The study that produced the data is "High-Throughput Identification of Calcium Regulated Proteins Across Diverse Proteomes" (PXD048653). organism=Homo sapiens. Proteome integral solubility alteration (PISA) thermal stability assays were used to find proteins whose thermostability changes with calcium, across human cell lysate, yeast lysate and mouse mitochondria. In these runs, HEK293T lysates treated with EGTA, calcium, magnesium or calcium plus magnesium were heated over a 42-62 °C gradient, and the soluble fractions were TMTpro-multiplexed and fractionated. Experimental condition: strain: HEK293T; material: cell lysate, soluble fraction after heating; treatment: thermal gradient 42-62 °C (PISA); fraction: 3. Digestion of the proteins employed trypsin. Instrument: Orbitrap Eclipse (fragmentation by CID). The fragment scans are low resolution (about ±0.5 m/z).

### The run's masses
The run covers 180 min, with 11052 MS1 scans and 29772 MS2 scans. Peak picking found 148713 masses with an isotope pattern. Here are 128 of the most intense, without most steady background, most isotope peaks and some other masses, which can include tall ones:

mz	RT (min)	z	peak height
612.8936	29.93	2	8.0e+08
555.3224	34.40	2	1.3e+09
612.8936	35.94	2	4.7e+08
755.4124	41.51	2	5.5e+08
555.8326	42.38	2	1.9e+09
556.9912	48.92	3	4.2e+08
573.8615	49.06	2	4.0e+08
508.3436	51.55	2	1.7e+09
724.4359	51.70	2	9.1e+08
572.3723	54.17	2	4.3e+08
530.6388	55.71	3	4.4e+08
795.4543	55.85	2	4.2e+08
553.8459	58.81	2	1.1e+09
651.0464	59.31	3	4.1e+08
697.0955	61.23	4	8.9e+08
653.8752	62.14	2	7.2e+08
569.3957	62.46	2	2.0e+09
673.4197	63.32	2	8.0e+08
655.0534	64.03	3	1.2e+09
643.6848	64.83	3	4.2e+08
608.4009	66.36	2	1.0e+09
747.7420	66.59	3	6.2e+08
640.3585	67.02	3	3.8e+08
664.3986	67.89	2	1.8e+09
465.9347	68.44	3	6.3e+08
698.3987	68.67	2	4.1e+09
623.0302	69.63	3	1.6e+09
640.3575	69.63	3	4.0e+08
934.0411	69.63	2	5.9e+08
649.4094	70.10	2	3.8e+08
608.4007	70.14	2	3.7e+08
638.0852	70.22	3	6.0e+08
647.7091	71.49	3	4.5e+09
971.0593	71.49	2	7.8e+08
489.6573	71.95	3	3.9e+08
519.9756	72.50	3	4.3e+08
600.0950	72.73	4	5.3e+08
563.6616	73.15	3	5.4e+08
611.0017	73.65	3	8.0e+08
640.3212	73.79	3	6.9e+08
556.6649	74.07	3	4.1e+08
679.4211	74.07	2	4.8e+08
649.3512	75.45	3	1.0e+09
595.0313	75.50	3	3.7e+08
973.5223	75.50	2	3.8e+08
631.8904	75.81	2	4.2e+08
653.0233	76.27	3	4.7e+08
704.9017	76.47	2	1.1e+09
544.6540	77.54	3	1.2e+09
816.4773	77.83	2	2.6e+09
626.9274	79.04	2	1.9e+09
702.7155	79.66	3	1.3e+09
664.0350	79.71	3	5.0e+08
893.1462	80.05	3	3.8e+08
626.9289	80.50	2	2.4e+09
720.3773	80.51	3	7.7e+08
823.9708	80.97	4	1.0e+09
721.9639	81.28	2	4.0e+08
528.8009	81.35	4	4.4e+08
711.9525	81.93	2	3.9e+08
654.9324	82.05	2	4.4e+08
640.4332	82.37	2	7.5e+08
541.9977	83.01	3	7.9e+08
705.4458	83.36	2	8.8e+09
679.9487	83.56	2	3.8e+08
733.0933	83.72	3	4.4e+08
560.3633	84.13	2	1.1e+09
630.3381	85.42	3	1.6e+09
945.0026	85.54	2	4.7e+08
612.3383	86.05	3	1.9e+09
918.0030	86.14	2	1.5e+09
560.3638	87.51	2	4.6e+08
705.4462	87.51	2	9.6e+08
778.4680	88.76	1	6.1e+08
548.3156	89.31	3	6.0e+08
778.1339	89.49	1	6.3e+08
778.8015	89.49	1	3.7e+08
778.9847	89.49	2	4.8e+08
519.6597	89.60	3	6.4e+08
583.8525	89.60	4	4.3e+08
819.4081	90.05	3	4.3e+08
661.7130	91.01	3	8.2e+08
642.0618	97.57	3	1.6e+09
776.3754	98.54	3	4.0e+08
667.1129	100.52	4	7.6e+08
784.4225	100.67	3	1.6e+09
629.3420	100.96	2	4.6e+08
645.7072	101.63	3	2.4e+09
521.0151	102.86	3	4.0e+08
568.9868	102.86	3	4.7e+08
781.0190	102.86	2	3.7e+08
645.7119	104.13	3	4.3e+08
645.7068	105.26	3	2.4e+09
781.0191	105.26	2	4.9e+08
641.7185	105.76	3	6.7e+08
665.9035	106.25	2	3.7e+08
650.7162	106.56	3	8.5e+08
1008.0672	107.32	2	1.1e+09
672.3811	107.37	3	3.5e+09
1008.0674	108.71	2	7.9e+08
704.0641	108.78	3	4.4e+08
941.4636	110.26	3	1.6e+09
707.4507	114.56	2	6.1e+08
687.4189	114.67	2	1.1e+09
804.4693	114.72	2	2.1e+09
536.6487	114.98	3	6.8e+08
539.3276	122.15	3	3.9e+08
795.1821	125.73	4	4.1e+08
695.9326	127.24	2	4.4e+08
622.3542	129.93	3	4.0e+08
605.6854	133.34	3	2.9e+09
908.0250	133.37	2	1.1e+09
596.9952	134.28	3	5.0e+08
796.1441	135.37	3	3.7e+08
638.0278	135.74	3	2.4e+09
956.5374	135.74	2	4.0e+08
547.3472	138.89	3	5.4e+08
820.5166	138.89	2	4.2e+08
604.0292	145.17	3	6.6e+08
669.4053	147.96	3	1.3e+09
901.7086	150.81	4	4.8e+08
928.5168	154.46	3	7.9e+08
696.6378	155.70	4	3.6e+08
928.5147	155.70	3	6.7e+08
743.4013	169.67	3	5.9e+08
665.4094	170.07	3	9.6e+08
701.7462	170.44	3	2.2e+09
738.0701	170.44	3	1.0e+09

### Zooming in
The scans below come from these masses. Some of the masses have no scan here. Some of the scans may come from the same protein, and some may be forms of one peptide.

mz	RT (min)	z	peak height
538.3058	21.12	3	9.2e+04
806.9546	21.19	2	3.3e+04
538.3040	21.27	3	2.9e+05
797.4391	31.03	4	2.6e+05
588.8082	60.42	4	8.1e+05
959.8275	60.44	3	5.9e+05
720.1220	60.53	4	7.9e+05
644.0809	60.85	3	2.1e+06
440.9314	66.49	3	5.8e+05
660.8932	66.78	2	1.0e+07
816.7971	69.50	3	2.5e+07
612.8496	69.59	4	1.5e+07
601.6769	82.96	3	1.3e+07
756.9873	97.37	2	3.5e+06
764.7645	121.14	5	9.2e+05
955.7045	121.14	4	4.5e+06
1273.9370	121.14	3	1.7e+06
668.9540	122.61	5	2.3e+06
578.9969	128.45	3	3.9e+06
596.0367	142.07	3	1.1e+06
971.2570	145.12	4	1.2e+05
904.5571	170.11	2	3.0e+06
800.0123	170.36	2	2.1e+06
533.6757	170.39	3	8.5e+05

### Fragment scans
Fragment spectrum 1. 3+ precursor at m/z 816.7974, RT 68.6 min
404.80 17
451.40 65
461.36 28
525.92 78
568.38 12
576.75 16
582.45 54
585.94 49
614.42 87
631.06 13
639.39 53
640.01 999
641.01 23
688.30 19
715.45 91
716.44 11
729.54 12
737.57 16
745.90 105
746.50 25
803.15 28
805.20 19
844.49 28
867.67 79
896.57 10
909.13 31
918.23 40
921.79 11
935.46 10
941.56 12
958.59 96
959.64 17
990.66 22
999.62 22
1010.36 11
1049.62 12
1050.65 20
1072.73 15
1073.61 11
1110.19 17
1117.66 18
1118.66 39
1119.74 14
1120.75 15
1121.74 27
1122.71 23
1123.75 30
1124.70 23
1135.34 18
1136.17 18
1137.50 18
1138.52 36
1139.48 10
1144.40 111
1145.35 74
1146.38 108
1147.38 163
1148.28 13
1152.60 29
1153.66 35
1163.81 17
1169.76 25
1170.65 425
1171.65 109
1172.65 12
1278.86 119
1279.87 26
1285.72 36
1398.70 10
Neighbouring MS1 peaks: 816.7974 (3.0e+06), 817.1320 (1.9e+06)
What each peak is:
- y1, 451.40
- y2, 614.42
- y3, 715.45
- y4, 844.49
- y5, 958.59
- y7, 1170.65
- y7^2, 585.94
- y8, 1285.72
- b3^2, 461.36
- b4^2, 525.92
- b5^2, 582.45
- b6, 1278.86
- b6^2, 640.01
- b8^2, 745.90
- b9^2, 803.15
- b10^2, 867.67
- b11^2, 918.23
- b12^2, 999.62
- y7-H2O, 1152.60
- y7-NH3, 1153.66
- b11-H2O^2, 909.13
- b12-H2O^2, 990.66
- y3+i, 716.44
- y5+i, 959.64
- y7+i, 1171.65
- b6+i, 1279.87
Candidates, best first:
  [TMTpro]-K[TMTpro]ALELDPDNETYK[TMTpro], confident

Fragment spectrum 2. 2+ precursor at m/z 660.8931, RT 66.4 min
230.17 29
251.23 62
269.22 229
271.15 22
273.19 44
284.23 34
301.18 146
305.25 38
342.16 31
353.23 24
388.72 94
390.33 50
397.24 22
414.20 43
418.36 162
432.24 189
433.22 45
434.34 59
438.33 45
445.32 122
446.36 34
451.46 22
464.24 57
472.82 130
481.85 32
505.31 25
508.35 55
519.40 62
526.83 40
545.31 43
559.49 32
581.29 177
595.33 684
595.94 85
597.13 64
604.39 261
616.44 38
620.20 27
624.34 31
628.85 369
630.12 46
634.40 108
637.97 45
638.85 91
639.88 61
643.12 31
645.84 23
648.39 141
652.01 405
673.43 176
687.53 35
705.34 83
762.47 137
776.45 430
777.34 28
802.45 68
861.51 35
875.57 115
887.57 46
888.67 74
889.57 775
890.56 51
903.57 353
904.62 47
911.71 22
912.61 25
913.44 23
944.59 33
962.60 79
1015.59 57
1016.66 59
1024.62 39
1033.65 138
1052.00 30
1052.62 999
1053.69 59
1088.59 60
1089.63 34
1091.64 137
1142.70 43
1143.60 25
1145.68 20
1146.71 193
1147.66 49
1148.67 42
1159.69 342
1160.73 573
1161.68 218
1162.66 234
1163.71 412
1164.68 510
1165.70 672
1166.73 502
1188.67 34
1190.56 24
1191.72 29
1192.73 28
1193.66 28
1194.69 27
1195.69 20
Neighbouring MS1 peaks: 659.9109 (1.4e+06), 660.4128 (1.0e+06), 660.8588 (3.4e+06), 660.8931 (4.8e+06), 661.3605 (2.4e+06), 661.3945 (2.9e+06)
What each peak is:
- y5, 559.49
- y6, 673.43
- y7, 802.45
- y8, 903.57
- b1, 418.36
- b2, 519.40
- b3, 648.39
- b4, 762.47
- b5, 875.57
- b6, 962.60
- b7, 1033.65
- b8, 1146.71
- b6-H2O, 944.59
- b7-H2O, 1015.59
- b7-NH3, 1016.66
- a1, 390.33
- parent-H2O^2, 652.01
- y8+i, 904.62
- b8+i, 1147.66
Candidates, best first:
  [TMTpro]-LTENLSALR, probable

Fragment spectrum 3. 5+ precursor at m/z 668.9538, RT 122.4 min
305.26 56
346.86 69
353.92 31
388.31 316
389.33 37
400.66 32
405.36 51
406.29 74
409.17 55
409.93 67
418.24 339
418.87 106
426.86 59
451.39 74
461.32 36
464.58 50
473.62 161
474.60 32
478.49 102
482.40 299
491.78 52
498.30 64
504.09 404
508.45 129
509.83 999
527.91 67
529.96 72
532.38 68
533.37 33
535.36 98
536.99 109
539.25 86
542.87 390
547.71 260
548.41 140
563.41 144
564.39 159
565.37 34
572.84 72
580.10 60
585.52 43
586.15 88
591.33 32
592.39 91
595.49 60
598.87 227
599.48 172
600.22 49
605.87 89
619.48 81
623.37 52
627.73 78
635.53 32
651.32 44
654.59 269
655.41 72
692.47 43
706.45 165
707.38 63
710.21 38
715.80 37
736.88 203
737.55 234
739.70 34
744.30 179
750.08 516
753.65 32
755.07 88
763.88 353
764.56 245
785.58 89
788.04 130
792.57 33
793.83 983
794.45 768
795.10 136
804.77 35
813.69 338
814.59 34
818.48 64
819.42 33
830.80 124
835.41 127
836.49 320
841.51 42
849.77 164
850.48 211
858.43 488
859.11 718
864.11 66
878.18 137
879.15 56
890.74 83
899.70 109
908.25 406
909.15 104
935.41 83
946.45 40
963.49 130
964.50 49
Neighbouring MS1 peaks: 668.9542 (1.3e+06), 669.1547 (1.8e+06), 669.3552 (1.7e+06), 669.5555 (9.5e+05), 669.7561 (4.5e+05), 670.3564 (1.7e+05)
What each peak is:
- y1, 451.39
- y2, 508.45
- y5^2, 478.49
- y7^2, 563.41
- y8^2, 598.87
- y10^2, 736.88
- y12^2, 858.43
- y13^2, 908.25
- y13^3, 605.87
- y14^3, 750.08
- y16^3, 836.49
- b1, 406.29
- b2, 535.36
- b3, 592.39
- b4, 706.45
- b5, 835.41
- b6, 963.49
- b8^2, 763.88
- b9^2, 813.69
- b10^2, 878.18
- a3, 564.39
- y11^2 or y15^3, 793.83
- b11^2 or a6, 935.41
- b4+i, 707.38
- b6+i, 964.50
Candidates, best first:
  [TMTpro]-TEGNEQMK[TMTpro]VENFEAAVHFYGK[TMTpro], confident

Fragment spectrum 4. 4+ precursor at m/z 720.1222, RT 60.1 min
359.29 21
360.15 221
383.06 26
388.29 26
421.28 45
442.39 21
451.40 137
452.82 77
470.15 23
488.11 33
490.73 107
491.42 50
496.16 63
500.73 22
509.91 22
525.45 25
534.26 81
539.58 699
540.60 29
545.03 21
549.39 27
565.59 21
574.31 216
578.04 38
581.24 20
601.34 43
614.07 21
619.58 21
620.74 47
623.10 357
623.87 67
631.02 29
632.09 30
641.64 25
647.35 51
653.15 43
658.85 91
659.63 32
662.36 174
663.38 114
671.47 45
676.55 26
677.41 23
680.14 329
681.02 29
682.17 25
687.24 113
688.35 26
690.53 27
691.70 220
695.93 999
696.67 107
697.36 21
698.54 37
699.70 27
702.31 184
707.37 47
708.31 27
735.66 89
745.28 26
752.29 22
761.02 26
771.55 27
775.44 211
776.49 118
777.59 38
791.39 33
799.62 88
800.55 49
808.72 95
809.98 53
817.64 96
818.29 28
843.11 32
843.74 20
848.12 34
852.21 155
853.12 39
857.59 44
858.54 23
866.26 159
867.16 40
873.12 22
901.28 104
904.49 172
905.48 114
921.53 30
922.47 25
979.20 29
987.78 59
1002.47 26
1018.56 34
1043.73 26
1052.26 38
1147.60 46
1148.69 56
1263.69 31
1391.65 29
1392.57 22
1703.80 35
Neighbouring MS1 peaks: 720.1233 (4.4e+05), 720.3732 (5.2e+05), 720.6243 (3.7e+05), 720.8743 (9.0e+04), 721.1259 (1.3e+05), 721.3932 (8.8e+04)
What each peak is:
- y1, 451.40
- y3^2, 490.73
- y6^2, 680.14
- y8^2, 808.72
- y9^2, 866.26
- y11^3, 658.85
- b2, 549.39
- b3, 662.36
- b4, 775.44
- b5, 904.49
- b6, 1018.56
- b7, 1147.60
- b9, 1391.65
- b9^2, 696.67
- b11^2, 817.64
- b12^2, 901.28
- y6-H3PO4^2, 631.02
- y8-H2O^2, 799.62
- b9-H2O^2, 687.24
- b12-H3PO4^2, 852.21
- y8^3 or y4^2, 539.58
- b7^2 or y5-H3PO4^2, 574.31
- y5^2 or b8-H2O^2, 623.10
- parent-H3PO4^4, 695.93
- b4+i, 776.49
- b5+i, 905.48
- b9+i, 1392.57
Candidates, best first:
  [TMTpro]-EDILENEDEQNS[Phospho]PPK[TMTpro]K[TMTpro], probable

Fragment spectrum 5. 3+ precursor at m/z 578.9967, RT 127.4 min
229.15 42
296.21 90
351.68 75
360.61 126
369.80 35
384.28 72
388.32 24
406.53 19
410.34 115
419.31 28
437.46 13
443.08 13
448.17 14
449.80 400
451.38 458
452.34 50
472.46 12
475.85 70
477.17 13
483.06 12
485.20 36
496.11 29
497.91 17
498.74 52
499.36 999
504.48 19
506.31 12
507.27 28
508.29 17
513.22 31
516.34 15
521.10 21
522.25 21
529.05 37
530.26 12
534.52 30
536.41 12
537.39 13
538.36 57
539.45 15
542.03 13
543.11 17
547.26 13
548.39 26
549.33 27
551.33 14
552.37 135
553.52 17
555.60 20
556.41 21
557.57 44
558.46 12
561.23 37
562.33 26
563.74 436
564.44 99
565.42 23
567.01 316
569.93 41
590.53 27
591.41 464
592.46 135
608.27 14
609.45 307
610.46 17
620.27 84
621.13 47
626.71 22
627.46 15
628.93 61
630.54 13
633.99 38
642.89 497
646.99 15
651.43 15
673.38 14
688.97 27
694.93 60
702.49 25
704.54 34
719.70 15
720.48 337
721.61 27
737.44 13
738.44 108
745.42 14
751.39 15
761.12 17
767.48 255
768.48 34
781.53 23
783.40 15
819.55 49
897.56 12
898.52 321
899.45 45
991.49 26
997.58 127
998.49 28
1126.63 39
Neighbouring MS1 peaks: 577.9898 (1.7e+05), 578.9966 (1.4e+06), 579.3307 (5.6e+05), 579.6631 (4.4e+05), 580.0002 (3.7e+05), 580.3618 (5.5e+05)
What each peak is:
- y1, 451.38
- y2, 552.37
- y3, 609.45
- y4, 738.44
- y5^2, 419.31
- b2, 507.27
- b3, 620.27
- b4, 767.48
- b5, 898.52
- b5^2, 449.80
- b6, 997.58
- b6^2, 499.36
- b7, 1126.63
- b7^2, 563.74
- b9^2, 642.89
- y3-H2O, 591.41
- y4-H2O, 720.48
- y5-H2O, 819.55
- y5-H2O^2, 410.34
- y1+i, 452.34
- y2+i, 553.52
- y3+i, 610.46
- y4-H2O+i, 721.61
- b4+i, 768.48
- b5+i, 899.45
- b6+i, 998.49
Candidates, best first:
  [TMTpro]-MALFMVEGTK[TMTpro], confident

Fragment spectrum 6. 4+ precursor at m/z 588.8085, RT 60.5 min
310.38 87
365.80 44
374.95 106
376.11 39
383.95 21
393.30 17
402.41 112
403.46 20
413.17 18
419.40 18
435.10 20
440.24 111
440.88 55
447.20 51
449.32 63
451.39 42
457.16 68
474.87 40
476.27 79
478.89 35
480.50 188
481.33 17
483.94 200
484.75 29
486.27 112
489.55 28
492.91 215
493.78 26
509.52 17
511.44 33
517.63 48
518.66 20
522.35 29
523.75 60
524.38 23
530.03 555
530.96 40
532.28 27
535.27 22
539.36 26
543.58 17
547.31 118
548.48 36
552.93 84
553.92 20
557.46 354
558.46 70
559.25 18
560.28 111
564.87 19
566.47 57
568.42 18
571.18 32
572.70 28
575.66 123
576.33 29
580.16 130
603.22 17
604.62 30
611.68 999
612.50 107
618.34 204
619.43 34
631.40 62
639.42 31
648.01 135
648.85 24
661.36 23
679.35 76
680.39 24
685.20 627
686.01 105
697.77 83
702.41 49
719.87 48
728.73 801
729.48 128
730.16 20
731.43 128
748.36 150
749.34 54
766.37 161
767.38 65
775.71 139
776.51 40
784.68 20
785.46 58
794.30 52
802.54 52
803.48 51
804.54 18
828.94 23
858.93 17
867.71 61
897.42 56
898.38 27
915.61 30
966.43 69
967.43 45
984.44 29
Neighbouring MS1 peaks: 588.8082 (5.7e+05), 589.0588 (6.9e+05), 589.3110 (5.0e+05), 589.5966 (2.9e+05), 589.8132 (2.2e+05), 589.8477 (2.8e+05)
What each peak is:
- y1, 451.39
- y2, 522.35
- y3^2, 310.38
- y8^2, 611.68
- y9^2, 685.20
- y10^2, 728.73
- y10^3, 486.27
- b2, 535.27
- b4, 679.35
- b5, 766.37
- b6, 897.42
- b7, 984.44
- b7^2, 492.91
- b9^2, 648.01
- b10^2, 697.77
- b11^2, 775.71
- b5-H2O, 748.36
- b8-H2O^2, 557.46
- y7^2 or y11^3, 530.03
- b4+i, 680.39
- b5-H2O+i, 749.34
- b5+i, 767.38
- b6+i, 898.38
Candidates, best first:
  [TMTpro]-DDGSSMSFYVRPSPAK[TMTpro], confident

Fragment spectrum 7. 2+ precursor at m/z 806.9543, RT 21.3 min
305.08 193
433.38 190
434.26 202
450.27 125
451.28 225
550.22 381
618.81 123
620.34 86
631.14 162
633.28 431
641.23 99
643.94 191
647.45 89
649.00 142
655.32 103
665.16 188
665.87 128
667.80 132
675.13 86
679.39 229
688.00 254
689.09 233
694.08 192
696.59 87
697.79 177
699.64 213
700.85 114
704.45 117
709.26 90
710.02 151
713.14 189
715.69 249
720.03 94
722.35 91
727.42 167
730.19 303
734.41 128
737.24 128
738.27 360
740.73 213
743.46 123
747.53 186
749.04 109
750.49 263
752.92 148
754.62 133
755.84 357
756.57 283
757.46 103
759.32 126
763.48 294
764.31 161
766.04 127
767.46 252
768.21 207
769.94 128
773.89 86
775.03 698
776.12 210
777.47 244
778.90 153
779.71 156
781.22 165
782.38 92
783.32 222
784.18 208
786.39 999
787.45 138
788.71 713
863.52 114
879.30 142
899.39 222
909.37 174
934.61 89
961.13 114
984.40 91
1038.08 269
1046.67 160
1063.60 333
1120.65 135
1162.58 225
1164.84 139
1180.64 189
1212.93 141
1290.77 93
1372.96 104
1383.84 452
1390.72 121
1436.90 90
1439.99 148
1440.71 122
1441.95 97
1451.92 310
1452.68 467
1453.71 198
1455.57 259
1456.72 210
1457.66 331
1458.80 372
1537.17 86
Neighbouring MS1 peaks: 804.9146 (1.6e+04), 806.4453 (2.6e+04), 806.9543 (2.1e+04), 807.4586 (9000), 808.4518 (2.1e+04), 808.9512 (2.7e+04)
What each peak is:
- y1, 451.28
- y2, 550.22
- y3, 679.39
- y4, 750.49
- y5, 879.30
- y8, 1180.64
- b1, 433.38
- b3, 633.28
- b4, 734.41
- b5, 863.52
- b6, 934.61
- b7, 1063.60
- b8, 1162.58
- y1-NH3, 434.26
Candidates, best first:
  [TMTpro]-QAETEAEVK[TMTpro], probable

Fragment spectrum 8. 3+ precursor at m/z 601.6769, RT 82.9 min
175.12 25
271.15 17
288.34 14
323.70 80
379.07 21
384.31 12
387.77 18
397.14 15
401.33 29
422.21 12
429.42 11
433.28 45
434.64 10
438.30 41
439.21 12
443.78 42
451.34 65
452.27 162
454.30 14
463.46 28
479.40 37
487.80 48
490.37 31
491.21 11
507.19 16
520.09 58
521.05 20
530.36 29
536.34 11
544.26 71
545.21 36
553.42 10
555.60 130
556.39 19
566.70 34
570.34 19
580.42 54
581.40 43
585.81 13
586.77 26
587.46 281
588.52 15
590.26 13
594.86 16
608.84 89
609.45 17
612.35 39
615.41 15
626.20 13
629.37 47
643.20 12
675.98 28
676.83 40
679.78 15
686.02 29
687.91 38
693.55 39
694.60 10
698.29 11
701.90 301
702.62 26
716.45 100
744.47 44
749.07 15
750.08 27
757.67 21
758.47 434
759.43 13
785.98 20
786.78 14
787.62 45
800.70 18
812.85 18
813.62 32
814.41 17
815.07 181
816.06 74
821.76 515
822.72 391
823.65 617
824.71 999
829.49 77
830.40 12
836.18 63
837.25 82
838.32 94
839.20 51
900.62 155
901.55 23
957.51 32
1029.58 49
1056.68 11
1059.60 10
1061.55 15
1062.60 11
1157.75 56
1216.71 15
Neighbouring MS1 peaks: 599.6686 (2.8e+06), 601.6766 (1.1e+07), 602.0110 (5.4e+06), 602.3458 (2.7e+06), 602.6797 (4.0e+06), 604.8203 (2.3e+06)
What each peak is:
- y1, 175.12
- y3, 401.33
- y4, 587.46
- y5, 716.45
- y6, 829.49
- y7, 900.62
- y8, 1029.58
- y9, 1157.75
- y11^2, 686.02
- b1, 433.28
- b2, 490.37
- b3^2, 323.70
- b6^2, 487.80
- b8^2, 608.84
- b9^2, 701.90
- b10^2, 758.47
- b11^2, 815.07
- b2+i, 491.21
- y4+i, 588.52
- y6+i, 830.40
- y7+i, 901.55
Candidates, best first:
  [TMTpro]-QGRQEALEWLIR, confident

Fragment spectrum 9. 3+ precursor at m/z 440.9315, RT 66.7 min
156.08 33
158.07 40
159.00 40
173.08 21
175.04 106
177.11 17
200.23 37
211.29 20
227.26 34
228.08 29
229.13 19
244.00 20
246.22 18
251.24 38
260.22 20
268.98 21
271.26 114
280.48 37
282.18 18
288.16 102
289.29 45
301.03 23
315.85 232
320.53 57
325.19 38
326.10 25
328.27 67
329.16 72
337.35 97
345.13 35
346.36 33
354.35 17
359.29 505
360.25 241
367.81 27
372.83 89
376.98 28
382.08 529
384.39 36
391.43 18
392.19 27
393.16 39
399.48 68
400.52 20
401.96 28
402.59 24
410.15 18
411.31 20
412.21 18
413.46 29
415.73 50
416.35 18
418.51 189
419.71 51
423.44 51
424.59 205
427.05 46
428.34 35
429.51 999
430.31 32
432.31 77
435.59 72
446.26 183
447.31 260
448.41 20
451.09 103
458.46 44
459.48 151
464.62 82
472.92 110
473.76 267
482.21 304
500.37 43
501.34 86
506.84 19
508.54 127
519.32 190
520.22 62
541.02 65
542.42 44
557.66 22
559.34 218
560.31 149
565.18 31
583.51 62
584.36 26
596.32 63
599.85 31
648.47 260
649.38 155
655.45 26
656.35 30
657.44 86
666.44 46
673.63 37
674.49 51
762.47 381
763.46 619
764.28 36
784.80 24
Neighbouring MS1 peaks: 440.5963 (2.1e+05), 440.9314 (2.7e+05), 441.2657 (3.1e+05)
The same neutral mass as scan 2, at another charge and at about the same time. Shared peaks include that scan's b2, b3, b4 and y5.
What each peak is:
- y1, 175.04
- y2, 288.16
- y3, 359.29
- y4, 446.26
- y5, 559.34
- y6^2, 337.35
- b2, 519.32
- b3, 648.47
- b4, 762.47
- b4^2, 382.08
- b6^2, 482.21
- b2-H2O, 501.34
- b4-H2O^2, 372.83
- b5-H2O^2, 429.51
- b6-H2O^2, 472.92
- b7-H2O^2, 508.54
- y2-NH3 or y5-H2O^2, 271.26
- b2+i, 520.22
Candidates, best first:
  [TMTpro]-LTENLSALR, confident

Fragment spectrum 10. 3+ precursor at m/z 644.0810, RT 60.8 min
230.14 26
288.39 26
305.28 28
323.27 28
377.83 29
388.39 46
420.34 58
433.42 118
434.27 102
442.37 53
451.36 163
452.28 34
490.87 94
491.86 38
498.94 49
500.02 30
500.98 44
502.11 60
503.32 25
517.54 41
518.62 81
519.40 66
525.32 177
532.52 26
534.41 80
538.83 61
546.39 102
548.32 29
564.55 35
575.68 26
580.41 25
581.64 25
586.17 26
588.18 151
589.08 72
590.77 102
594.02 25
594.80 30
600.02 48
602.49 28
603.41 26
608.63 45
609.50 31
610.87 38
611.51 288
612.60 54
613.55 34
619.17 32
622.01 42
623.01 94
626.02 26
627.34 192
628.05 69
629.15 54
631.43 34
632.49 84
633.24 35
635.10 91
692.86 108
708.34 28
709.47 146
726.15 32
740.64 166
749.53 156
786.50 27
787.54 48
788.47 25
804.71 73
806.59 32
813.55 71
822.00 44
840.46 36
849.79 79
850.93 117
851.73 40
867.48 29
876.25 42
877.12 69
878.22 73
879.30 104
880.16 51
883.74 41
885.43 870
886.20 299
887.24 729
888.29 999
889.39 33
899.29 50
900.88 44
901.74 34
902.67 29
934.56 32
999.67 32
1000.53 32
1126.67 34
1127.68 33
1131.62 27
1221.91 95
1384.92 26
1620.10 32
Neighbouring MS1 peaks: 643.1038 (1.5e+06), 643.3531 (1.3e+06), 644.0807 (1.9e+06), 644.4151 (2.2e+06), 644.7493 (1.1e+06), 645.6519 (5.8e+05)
What each peak is:
- y1, 451.36
- y2, 883.74
- y2^2, 442.37
- y3^2, 498.94
- y5, 1221.91
- y5^2, 611.51
- y6, 1384.92
- y6^2, 692.86
- y7^2, 749.53
- b2, 546.39
- b3, 709.47
- b4, 806.59
- b5, 934.56
- b7^2, 740.64
- b1 or y1-H2O, 433.42
- y1+i, 452.28
Candidates, best first:
  [TMTpro]-QIYPQLK[TMTpro]K[TMTpro], confident

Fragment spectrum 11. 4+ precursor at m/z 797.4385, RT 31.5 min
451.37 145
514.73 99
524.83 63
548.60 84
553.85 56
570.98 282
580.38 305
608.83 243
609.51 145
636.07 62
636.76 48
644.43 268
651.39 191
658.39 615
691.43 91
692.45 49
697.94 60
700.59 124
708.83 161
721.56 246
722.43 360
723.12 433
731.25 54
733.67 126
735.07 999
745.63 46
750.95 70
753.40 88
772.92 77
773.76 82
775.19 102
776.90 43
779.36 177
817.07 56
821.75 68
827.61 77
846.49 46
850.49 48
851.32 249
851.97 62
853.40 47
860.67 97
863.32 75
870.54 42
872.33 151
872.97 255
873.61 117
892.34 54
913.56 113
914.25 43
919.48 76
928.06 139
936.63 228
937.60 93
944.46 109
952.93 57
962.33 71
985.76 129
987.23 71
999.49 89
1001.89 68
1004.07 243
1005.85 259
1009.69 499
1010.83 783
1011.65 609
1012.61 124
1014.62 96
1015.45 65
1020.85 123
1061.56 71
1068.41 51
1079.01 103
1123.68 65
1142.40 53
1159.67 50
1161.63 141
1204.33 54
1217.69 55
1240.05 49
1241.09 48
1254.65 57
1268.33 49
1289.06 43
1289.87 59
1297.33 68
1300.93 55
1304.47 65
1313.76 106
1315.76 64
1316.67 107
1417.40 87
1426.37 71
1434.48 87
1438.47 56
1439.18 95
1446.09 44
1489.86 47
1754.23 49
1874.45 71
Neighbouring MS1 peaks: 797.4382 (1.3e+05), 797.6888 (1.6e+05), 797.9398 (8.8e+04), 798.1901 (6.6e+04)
What each peak is:
- y1, 451.37
- y2, 580.38
- y4^2, 570.98
- y5, 1300.93
- y7^2, 735.07
- y10^2, 872.97
- y11^2, 936.63
- y14^2, 1079.01
- b8, 1159.67
- b9^2, 608.83
- b10, 1315.76
- b10^2, 658.39
- b11^2, 722.43
- b12^2, 772.92
- b19^2, 1304.47
- y3-NH3, 691.43
- y4-NH3, 1123.68
- b6 or b16^2, 944.46
- y13^2 or b7-NH3, 1014.62
- y3-NH3+i, 692.45
Candidates, best first:
  [TMTpro]-RGPEVTSQGVQTSSPAC[Carbamidomethyl]K[TMTpro]QEK[TMTpro], confident

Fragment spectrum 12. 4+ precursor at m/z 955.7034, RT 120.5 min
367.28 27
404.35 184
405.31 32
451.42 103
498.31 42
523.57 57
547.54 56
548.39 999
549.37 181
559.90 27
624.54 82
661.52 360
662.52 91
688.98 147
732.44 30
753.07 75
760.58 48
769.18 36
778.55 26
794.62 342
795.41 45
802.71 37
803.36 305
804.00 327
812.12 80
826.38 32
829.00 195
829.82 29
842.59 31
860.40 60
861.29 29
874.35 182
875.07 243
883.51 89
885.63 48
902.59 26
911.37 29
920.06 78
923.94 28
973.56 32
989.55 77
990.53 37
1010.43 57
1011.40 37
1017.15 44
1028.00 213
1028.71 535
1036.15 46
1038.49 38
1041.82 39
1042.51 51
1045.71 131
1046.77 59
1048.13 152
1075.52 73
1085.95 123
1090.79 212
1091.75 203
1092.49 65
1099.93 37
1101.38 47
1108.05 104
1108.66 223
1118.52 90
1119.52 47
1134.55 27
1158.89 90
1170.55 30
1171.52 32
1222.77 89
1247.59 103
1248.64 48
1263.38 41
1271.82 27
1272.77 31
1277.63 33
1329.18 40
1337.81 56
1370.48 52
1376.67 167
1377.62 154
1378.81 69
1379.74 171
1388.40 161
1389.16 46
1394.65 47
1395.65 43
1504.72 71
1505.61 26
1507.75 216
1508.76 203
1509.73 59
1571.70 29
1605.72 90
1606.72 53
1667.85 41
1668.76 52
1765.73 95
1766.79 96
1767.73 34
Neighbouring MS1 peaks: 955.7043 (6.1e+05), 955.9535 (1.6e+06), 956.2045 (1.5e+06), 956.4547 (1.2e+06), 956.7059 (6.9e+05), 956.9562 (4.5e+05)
What each peak is:
- y1, 451.42
- y2, 548.39
- y3, 661.52
- y4, 760.58
- y7, 1045.71
- y12^2, 812.12
- y13^2, 885.63
- y16^2, 1028.00
- y17^2, 1108.05
- y18^2, 1158.89
- y19^2, 1222.77
- b1, 404.35
- b5, 860.40
- b6, 989.55
- b7, 1118.52
- b8, 1247.59
- b8^2, 624.54
- b9, 1376.67
- b9^2, 688.98
- b10, 1504.72
- b11, 1605.72
- b11^2, 803.36
- b12, 1765.73
- b12^2, 883.51
- b21^2, 1388.40
- b16-H2O^2, 1090.79
- b1+i, 405.31
- y2+i, 549.37
- y3+i, 662.52
- b5+i, 861.29
- b6+i, 990.53
- y7+i, 1046.77
- b7+i, 1119.52
- b8+i, 1248.64
- b9+i, 1377.62
- b10+i, 1505.61
- b11+i, 1606.72
- b12+i, 1766.79
Candidates, best first:
  [TMTpro]-VPDDEEEEEQTC[Carbamidomethyl]PSTFSEEMTPTSVIPK[TMTpro], confident

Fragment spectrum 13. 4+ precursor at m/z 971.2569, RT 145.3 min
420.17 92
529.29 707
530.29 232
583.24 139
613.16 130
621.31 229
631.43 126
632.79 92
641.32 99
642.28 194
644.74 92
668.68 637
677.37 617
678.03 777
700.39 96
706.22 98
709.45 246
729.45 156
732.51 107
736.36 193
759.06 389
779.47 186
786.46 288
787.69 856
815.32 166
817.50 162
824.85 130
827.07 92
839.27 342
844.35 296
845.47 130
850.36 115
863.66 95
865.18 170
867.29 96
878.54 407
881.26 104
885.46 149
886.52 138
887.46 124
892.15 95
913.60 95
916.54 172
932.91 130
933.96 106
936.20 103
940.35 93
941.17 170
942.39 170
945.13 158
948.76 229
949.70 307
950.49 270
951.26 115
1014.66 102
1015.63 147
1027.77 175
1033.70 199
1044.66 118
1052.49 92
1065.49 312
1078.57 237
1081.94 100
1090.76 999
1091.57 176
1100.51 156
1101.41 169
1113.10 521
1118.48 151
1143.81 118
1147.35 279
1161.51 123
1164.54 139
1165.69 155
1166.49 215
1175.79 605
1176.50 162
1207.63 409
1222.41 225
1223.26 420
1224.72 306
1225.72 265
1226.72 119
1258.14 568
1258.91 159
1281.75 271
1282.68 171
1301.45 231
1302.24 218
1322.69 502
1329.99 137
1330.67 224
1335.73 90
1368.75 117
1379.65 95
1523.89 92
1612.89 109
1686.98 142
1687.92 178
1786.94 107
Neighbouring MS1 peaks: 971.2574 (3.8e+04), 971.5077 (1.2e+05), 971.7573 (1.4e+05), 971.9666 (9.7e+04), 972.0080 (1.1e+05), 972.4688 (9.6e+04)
What each peak is:
- y5, 529.29
- y6, 642.28
- y7, 729.45
- y8, 786.46
- y9, 885.46
- y10, 1014.66
- y12, 1224.72
- y13, 1281.75
- y14, 1368.75
- b4, 732.51
- b10^2, 677.37
- b14^2, 863.66
- b15^2, 892.15
- b16^2, 948.76
- b20^2, 1165.69
- b21^2, 1222.41
- b22^2, 1258.14
- b23^2, 1301.45
- b24^2, 1329.99
- b10-H2O, 1335.73
- b7 or b19^2, 1100.51
- y12-NH3 or y25-H2O^2, 1207.63
- y5+i, 530.29
- y12+i, 1225.72
- y13+i, 1282.68
Candidates, best first:
  [TMTpro]-VWAAPDRGPVPSTSGISSEMLASGPIEVGSLPAGER, confident

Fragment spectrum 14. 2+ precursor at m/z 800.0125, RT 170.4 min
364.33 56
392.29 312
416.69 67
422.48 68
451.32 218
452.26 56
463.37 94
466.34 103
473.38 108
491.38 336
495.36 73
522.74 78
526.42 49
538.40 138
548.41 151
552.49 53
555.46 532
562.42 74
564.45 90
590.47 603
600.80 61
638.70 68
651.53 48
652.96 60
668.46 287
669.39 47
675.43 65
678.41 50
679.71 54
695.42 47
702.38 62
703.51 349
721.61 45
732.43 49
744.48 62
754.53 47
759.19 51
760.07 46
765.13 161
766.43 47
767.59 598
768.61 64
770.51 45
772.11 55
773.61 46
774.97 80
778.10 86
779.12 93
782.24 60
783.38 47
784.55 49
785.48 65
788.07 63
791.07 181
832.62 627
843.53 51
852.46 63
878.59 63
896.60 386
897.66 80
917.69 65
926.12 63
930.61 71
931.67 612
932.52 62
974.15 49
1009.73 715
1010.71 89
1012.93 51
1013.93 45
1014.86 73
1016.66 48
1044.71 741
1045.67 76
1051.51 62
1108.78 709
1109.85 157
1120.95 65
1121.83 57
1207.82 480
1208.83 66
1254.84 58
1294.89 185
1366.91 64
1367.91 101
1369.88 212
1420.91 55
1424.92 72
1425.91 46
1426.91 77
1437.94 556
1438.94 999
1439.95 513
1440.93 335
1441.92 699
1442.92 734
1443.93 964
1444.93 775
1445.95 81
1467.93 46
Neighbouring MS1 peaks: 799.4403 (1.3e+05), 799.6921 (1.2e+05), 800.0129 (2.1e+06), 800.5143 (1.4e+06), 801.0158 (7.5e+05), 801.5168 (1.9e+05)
What each peak is:
- y5, 555.46
- y6, 668.46
- y7, 767.59
- y8, 896.60
- y9, 1009.73
- y10, 1108.78
- y11, 1207.82
- b1, 392.29
- b2, 491.38
- b3, 590.47
- b4, 703.51
- b5, 832.62
- b6, 931.67
- b7, 1044.71
- b9, 1254.84
- b10, 1367.91
- b11, 1424.92
- y5-NH3, 538.40
- y6-NH3, 651.53
- y8-H2O, 878.59
- b2-H2O, 473.38
- a1, 364.33
- a2, 463.37
- a3, 562.42
- parent-H2O^2, 791.07
- y6+i, 669.39
- y7+i, 768.61
- y8+i, 897.66
- b6+i, 932.52
- y9+i, 1010.71
- b7+i, 1045.67
- y10+i, 1109.85
- y11+i, 1208.83
- b11+i, 1425.91
Candidates, best first:
  [TMTpro]-SVVLEVLPLLGR, confident

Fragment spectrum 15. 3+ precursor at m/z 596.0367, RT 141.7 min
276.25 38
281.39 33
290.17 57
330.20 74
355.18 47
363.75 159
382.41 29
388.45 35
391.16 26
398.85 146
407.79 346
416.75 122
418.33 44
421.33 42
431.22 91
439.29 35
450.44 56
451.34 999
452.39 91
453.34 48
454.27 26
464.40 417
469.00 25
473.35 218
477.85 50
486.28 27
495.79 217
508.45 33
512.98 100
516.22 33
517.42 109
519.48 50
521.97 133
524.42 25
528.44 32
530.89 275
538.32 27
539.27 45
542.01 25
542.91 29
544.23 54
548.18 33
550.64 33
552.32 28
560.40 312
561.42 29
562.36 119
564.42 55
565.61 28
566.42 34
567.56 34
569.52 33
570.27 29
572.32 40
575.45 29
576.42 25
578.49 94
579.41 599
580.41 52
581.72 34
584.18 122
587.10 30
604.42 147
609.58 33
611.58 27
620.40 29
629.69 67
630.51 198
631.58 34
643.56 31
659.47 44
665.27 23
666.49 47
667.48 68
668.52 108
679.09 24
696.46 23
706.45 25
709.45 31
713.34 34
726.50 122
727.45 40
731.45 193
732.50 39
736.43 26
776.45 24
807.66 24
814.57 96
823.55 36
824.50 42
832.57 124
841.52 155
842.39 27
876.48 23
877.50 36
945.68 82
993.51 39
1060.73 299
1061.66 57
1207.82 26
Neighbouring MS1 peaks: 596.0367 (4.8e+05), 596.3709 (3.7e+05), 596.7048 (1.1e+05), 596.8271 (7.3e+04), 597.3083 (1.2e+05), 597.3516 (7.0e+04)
What each peak is:
- y1, 451.34
- y2, 579.41
- y3, 726.50
- y3^2, 363.75
- y4, 841.52
- y5^2, 477.85
- y6^2, 528.44
- b1, 418.33
- b2, 517.42
- b3, 630.51
- b4, 731.45
- b5, 832.57
- b5^2, 416.75
- b6, 945.68
- b6^2, 473.35
- b7, 1060.73
- b7^2, 530.89
- b8, 1207.82
- b8^2, 604.42
- b9^2, 668.52
- y2-NH3, 562.36
- y3-NH3, 709.45
- y4-H2O, 823.55
- y4-NH3, 824.50
- b5-H2O, 814.57
- b5-H2O^2, 407.79
- b6-H2O^2, 464.40
- b7-H2O^2, 521.97
- y1+i, 452.39
- y2+i, 580.41
- b3+i, 631.58
- y3+i, 727.45
- b4+i, 732.50
- y4+i, 842.39
- b7+i, 1061.66
Candidates, best first:
  [TMTpro]-LVLTTLDFQK[TMTpro], confident

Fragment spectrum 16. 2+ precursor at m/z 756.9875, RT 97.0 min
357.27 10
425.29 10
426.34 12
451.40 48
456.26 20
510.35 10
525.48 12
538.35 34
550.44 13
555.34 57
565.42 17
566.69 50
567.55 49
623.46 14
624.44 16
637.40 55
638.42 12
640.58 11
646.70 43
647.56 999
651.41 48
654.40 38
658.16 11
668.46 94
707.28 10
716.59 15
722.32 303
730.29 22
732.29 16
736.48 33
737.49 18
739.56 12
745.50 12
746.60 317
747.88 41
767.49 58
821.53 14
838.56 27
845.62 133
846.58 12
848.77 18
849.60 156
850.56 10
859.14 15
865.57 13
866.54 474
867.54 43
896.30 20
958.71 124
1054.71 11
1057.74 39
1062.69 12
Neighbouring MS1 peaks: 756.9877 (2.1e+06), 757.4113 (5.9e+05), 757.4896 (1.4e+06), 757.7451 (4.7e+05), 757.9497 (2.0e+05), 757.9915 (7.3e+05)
What each peak is:
- y1, 451.40
- y3, 647.56
- y4, 746.60
- y5, 845.62
- y6, 958.71
- y7, 1057.74
- b5, 555.34
- b6, 668.46
- b7, 767.49
- b8, 866.54
- b5-NH3, 538.35
- b6-NH3, 651.41
- b8-NH3, 849.60
- a8, 838.56
- y5+i, 846.58
- b8-NH3+i, 850.56
- b8+i, 867.54
Candidates, best first:
  IENVVLVVPVK[TMTpro], confident

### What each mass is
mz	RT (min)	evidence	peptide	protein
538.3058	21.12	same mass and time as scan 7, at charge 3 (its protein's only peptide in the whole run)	[TMTpro]-QAETEAEVK[TMTpro]	TGS1 (rests on one peptide)
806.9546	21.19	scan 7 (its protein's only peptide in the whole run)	[TMTpro]-QAETEAEVK[TMTpro]	TGS1 (rests on one peptide)
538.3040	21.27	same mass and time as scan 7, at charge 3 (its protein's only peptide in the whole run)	[TMTpro]-QAETEAEVK[TMTpro]	TGS1 (rests on one peptide)
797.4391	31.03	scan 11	[TMTpro]-RGPEVTSQGVQTSSPAC[Carbamidomethyl]K[TMTpro]QEK[TMTpro]	ATXN2
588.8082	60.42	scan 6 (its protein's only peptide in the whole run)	[TMTpro]-DDGSSMSFYVRPSPAK[TMTpro]	TERF2IP (rests on one peptide)
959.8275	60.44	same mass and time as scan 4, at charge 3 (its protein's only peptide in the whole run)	[TMTpro]-EDILENEDEQNS[Phospho]PPK[TMTpro]K[TMTpro]	PDS5B (rests on one peptide)
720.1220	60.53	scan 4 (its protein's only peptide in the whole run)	[TMTpro]-EDILENEDEQNS[Phospho]PPK[TMTpro]K[TMTpro]	PDS5B (rests on one peptide)
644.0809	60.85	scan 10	[TMTpro]-QIYPQLK[TMTpro]K[TMTpro]	HIBCH
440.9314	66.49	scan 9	[TMTpro]-LTENLSALR	BICD2
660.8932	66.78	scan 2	[TMTpro]-LTENLSALR	BICD2
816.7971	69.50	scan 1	[TMTpro]-K[TMTpro]ALELDPDNETYK[TMTpro]	SGTA
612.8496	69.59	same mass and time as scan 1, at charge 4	[TMTpro]-K[TMTpro]ALELDPDNETYK[TMTpro]	SGTA
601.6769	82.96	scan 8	[TMTpro]-QGRQEALEWLIR	XPNPEP1
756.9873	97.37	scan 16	IENVVLVVPVK[TMTpro]	XPNPEP1
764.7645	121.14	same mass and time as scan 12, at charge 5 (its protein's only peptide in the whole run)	[TMTpro]-VPDDEEEEEQTC[Carbamidomethyl]PSTFSEEMTPTSVIPK[TMTpro]	PHACTR4 (rests on one peptide)
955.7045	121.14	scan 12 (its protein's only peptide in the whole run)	[TMTpro]-VPDDEEEEEQTC[Carbamidomethyl]PSTFSEEMTPTSVIPK[TMTpro]	PHACTR4 (rests on one peptide)
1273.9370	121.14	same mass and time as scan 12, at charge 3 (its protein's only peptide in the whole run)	[TMTpro]-VPDDEEEEEQTC[Carbamidomethyl]PSTFSEEMTPTSVIPK[TMTpro]	PHACTR4 (rests on one peptide)
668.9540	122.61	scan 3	[TMTpro]-TEGNEQMK[TMTpro]VENFEAAVHFYGK[TMTpro]	SGTA
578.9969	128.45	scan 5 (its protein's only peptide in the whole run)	[TMTpro]-MALFMVEGTK[TMTpro]	CTIF (rests on one peptide)
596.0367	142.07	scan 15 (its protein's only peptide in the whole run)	[TMTpro]-LVLTTLDFQK[TMTpro]	PEX1 (rests on one peptide)
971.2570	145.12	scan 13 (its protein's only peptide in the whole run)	[TMTpro]-VWAAPDRGPVPSTSGISSEMLASGPIEVGSLPAGER	USP19 (rests on one peptide)
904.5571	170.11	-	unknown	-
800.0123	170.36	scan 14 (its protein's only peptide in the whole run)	[TMTpro]-SVVLEVLPLLGR	DGKQ (rests on one peptide)
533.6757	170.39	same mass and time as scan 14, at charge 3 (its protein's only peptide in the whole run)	[TMTpro]-SVVLEVLPLLGR	DGKQ (rests on one peptide)

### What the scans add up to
- Scans 1 and 3: 2 peptides of Small glutamine-rich tetratricopeptide repeat-containing protein alpha (SGTA, O43765). These scans cover residues 96-116 and 184-196 of its 313 residues.
- Scans 8 and 16: 2 peptides of Xaa-Pro aminopeptidase 1 (XPNPEP1, Q9NQW7). These scans cover residues 536-546 and 603-614 of its 623 residues.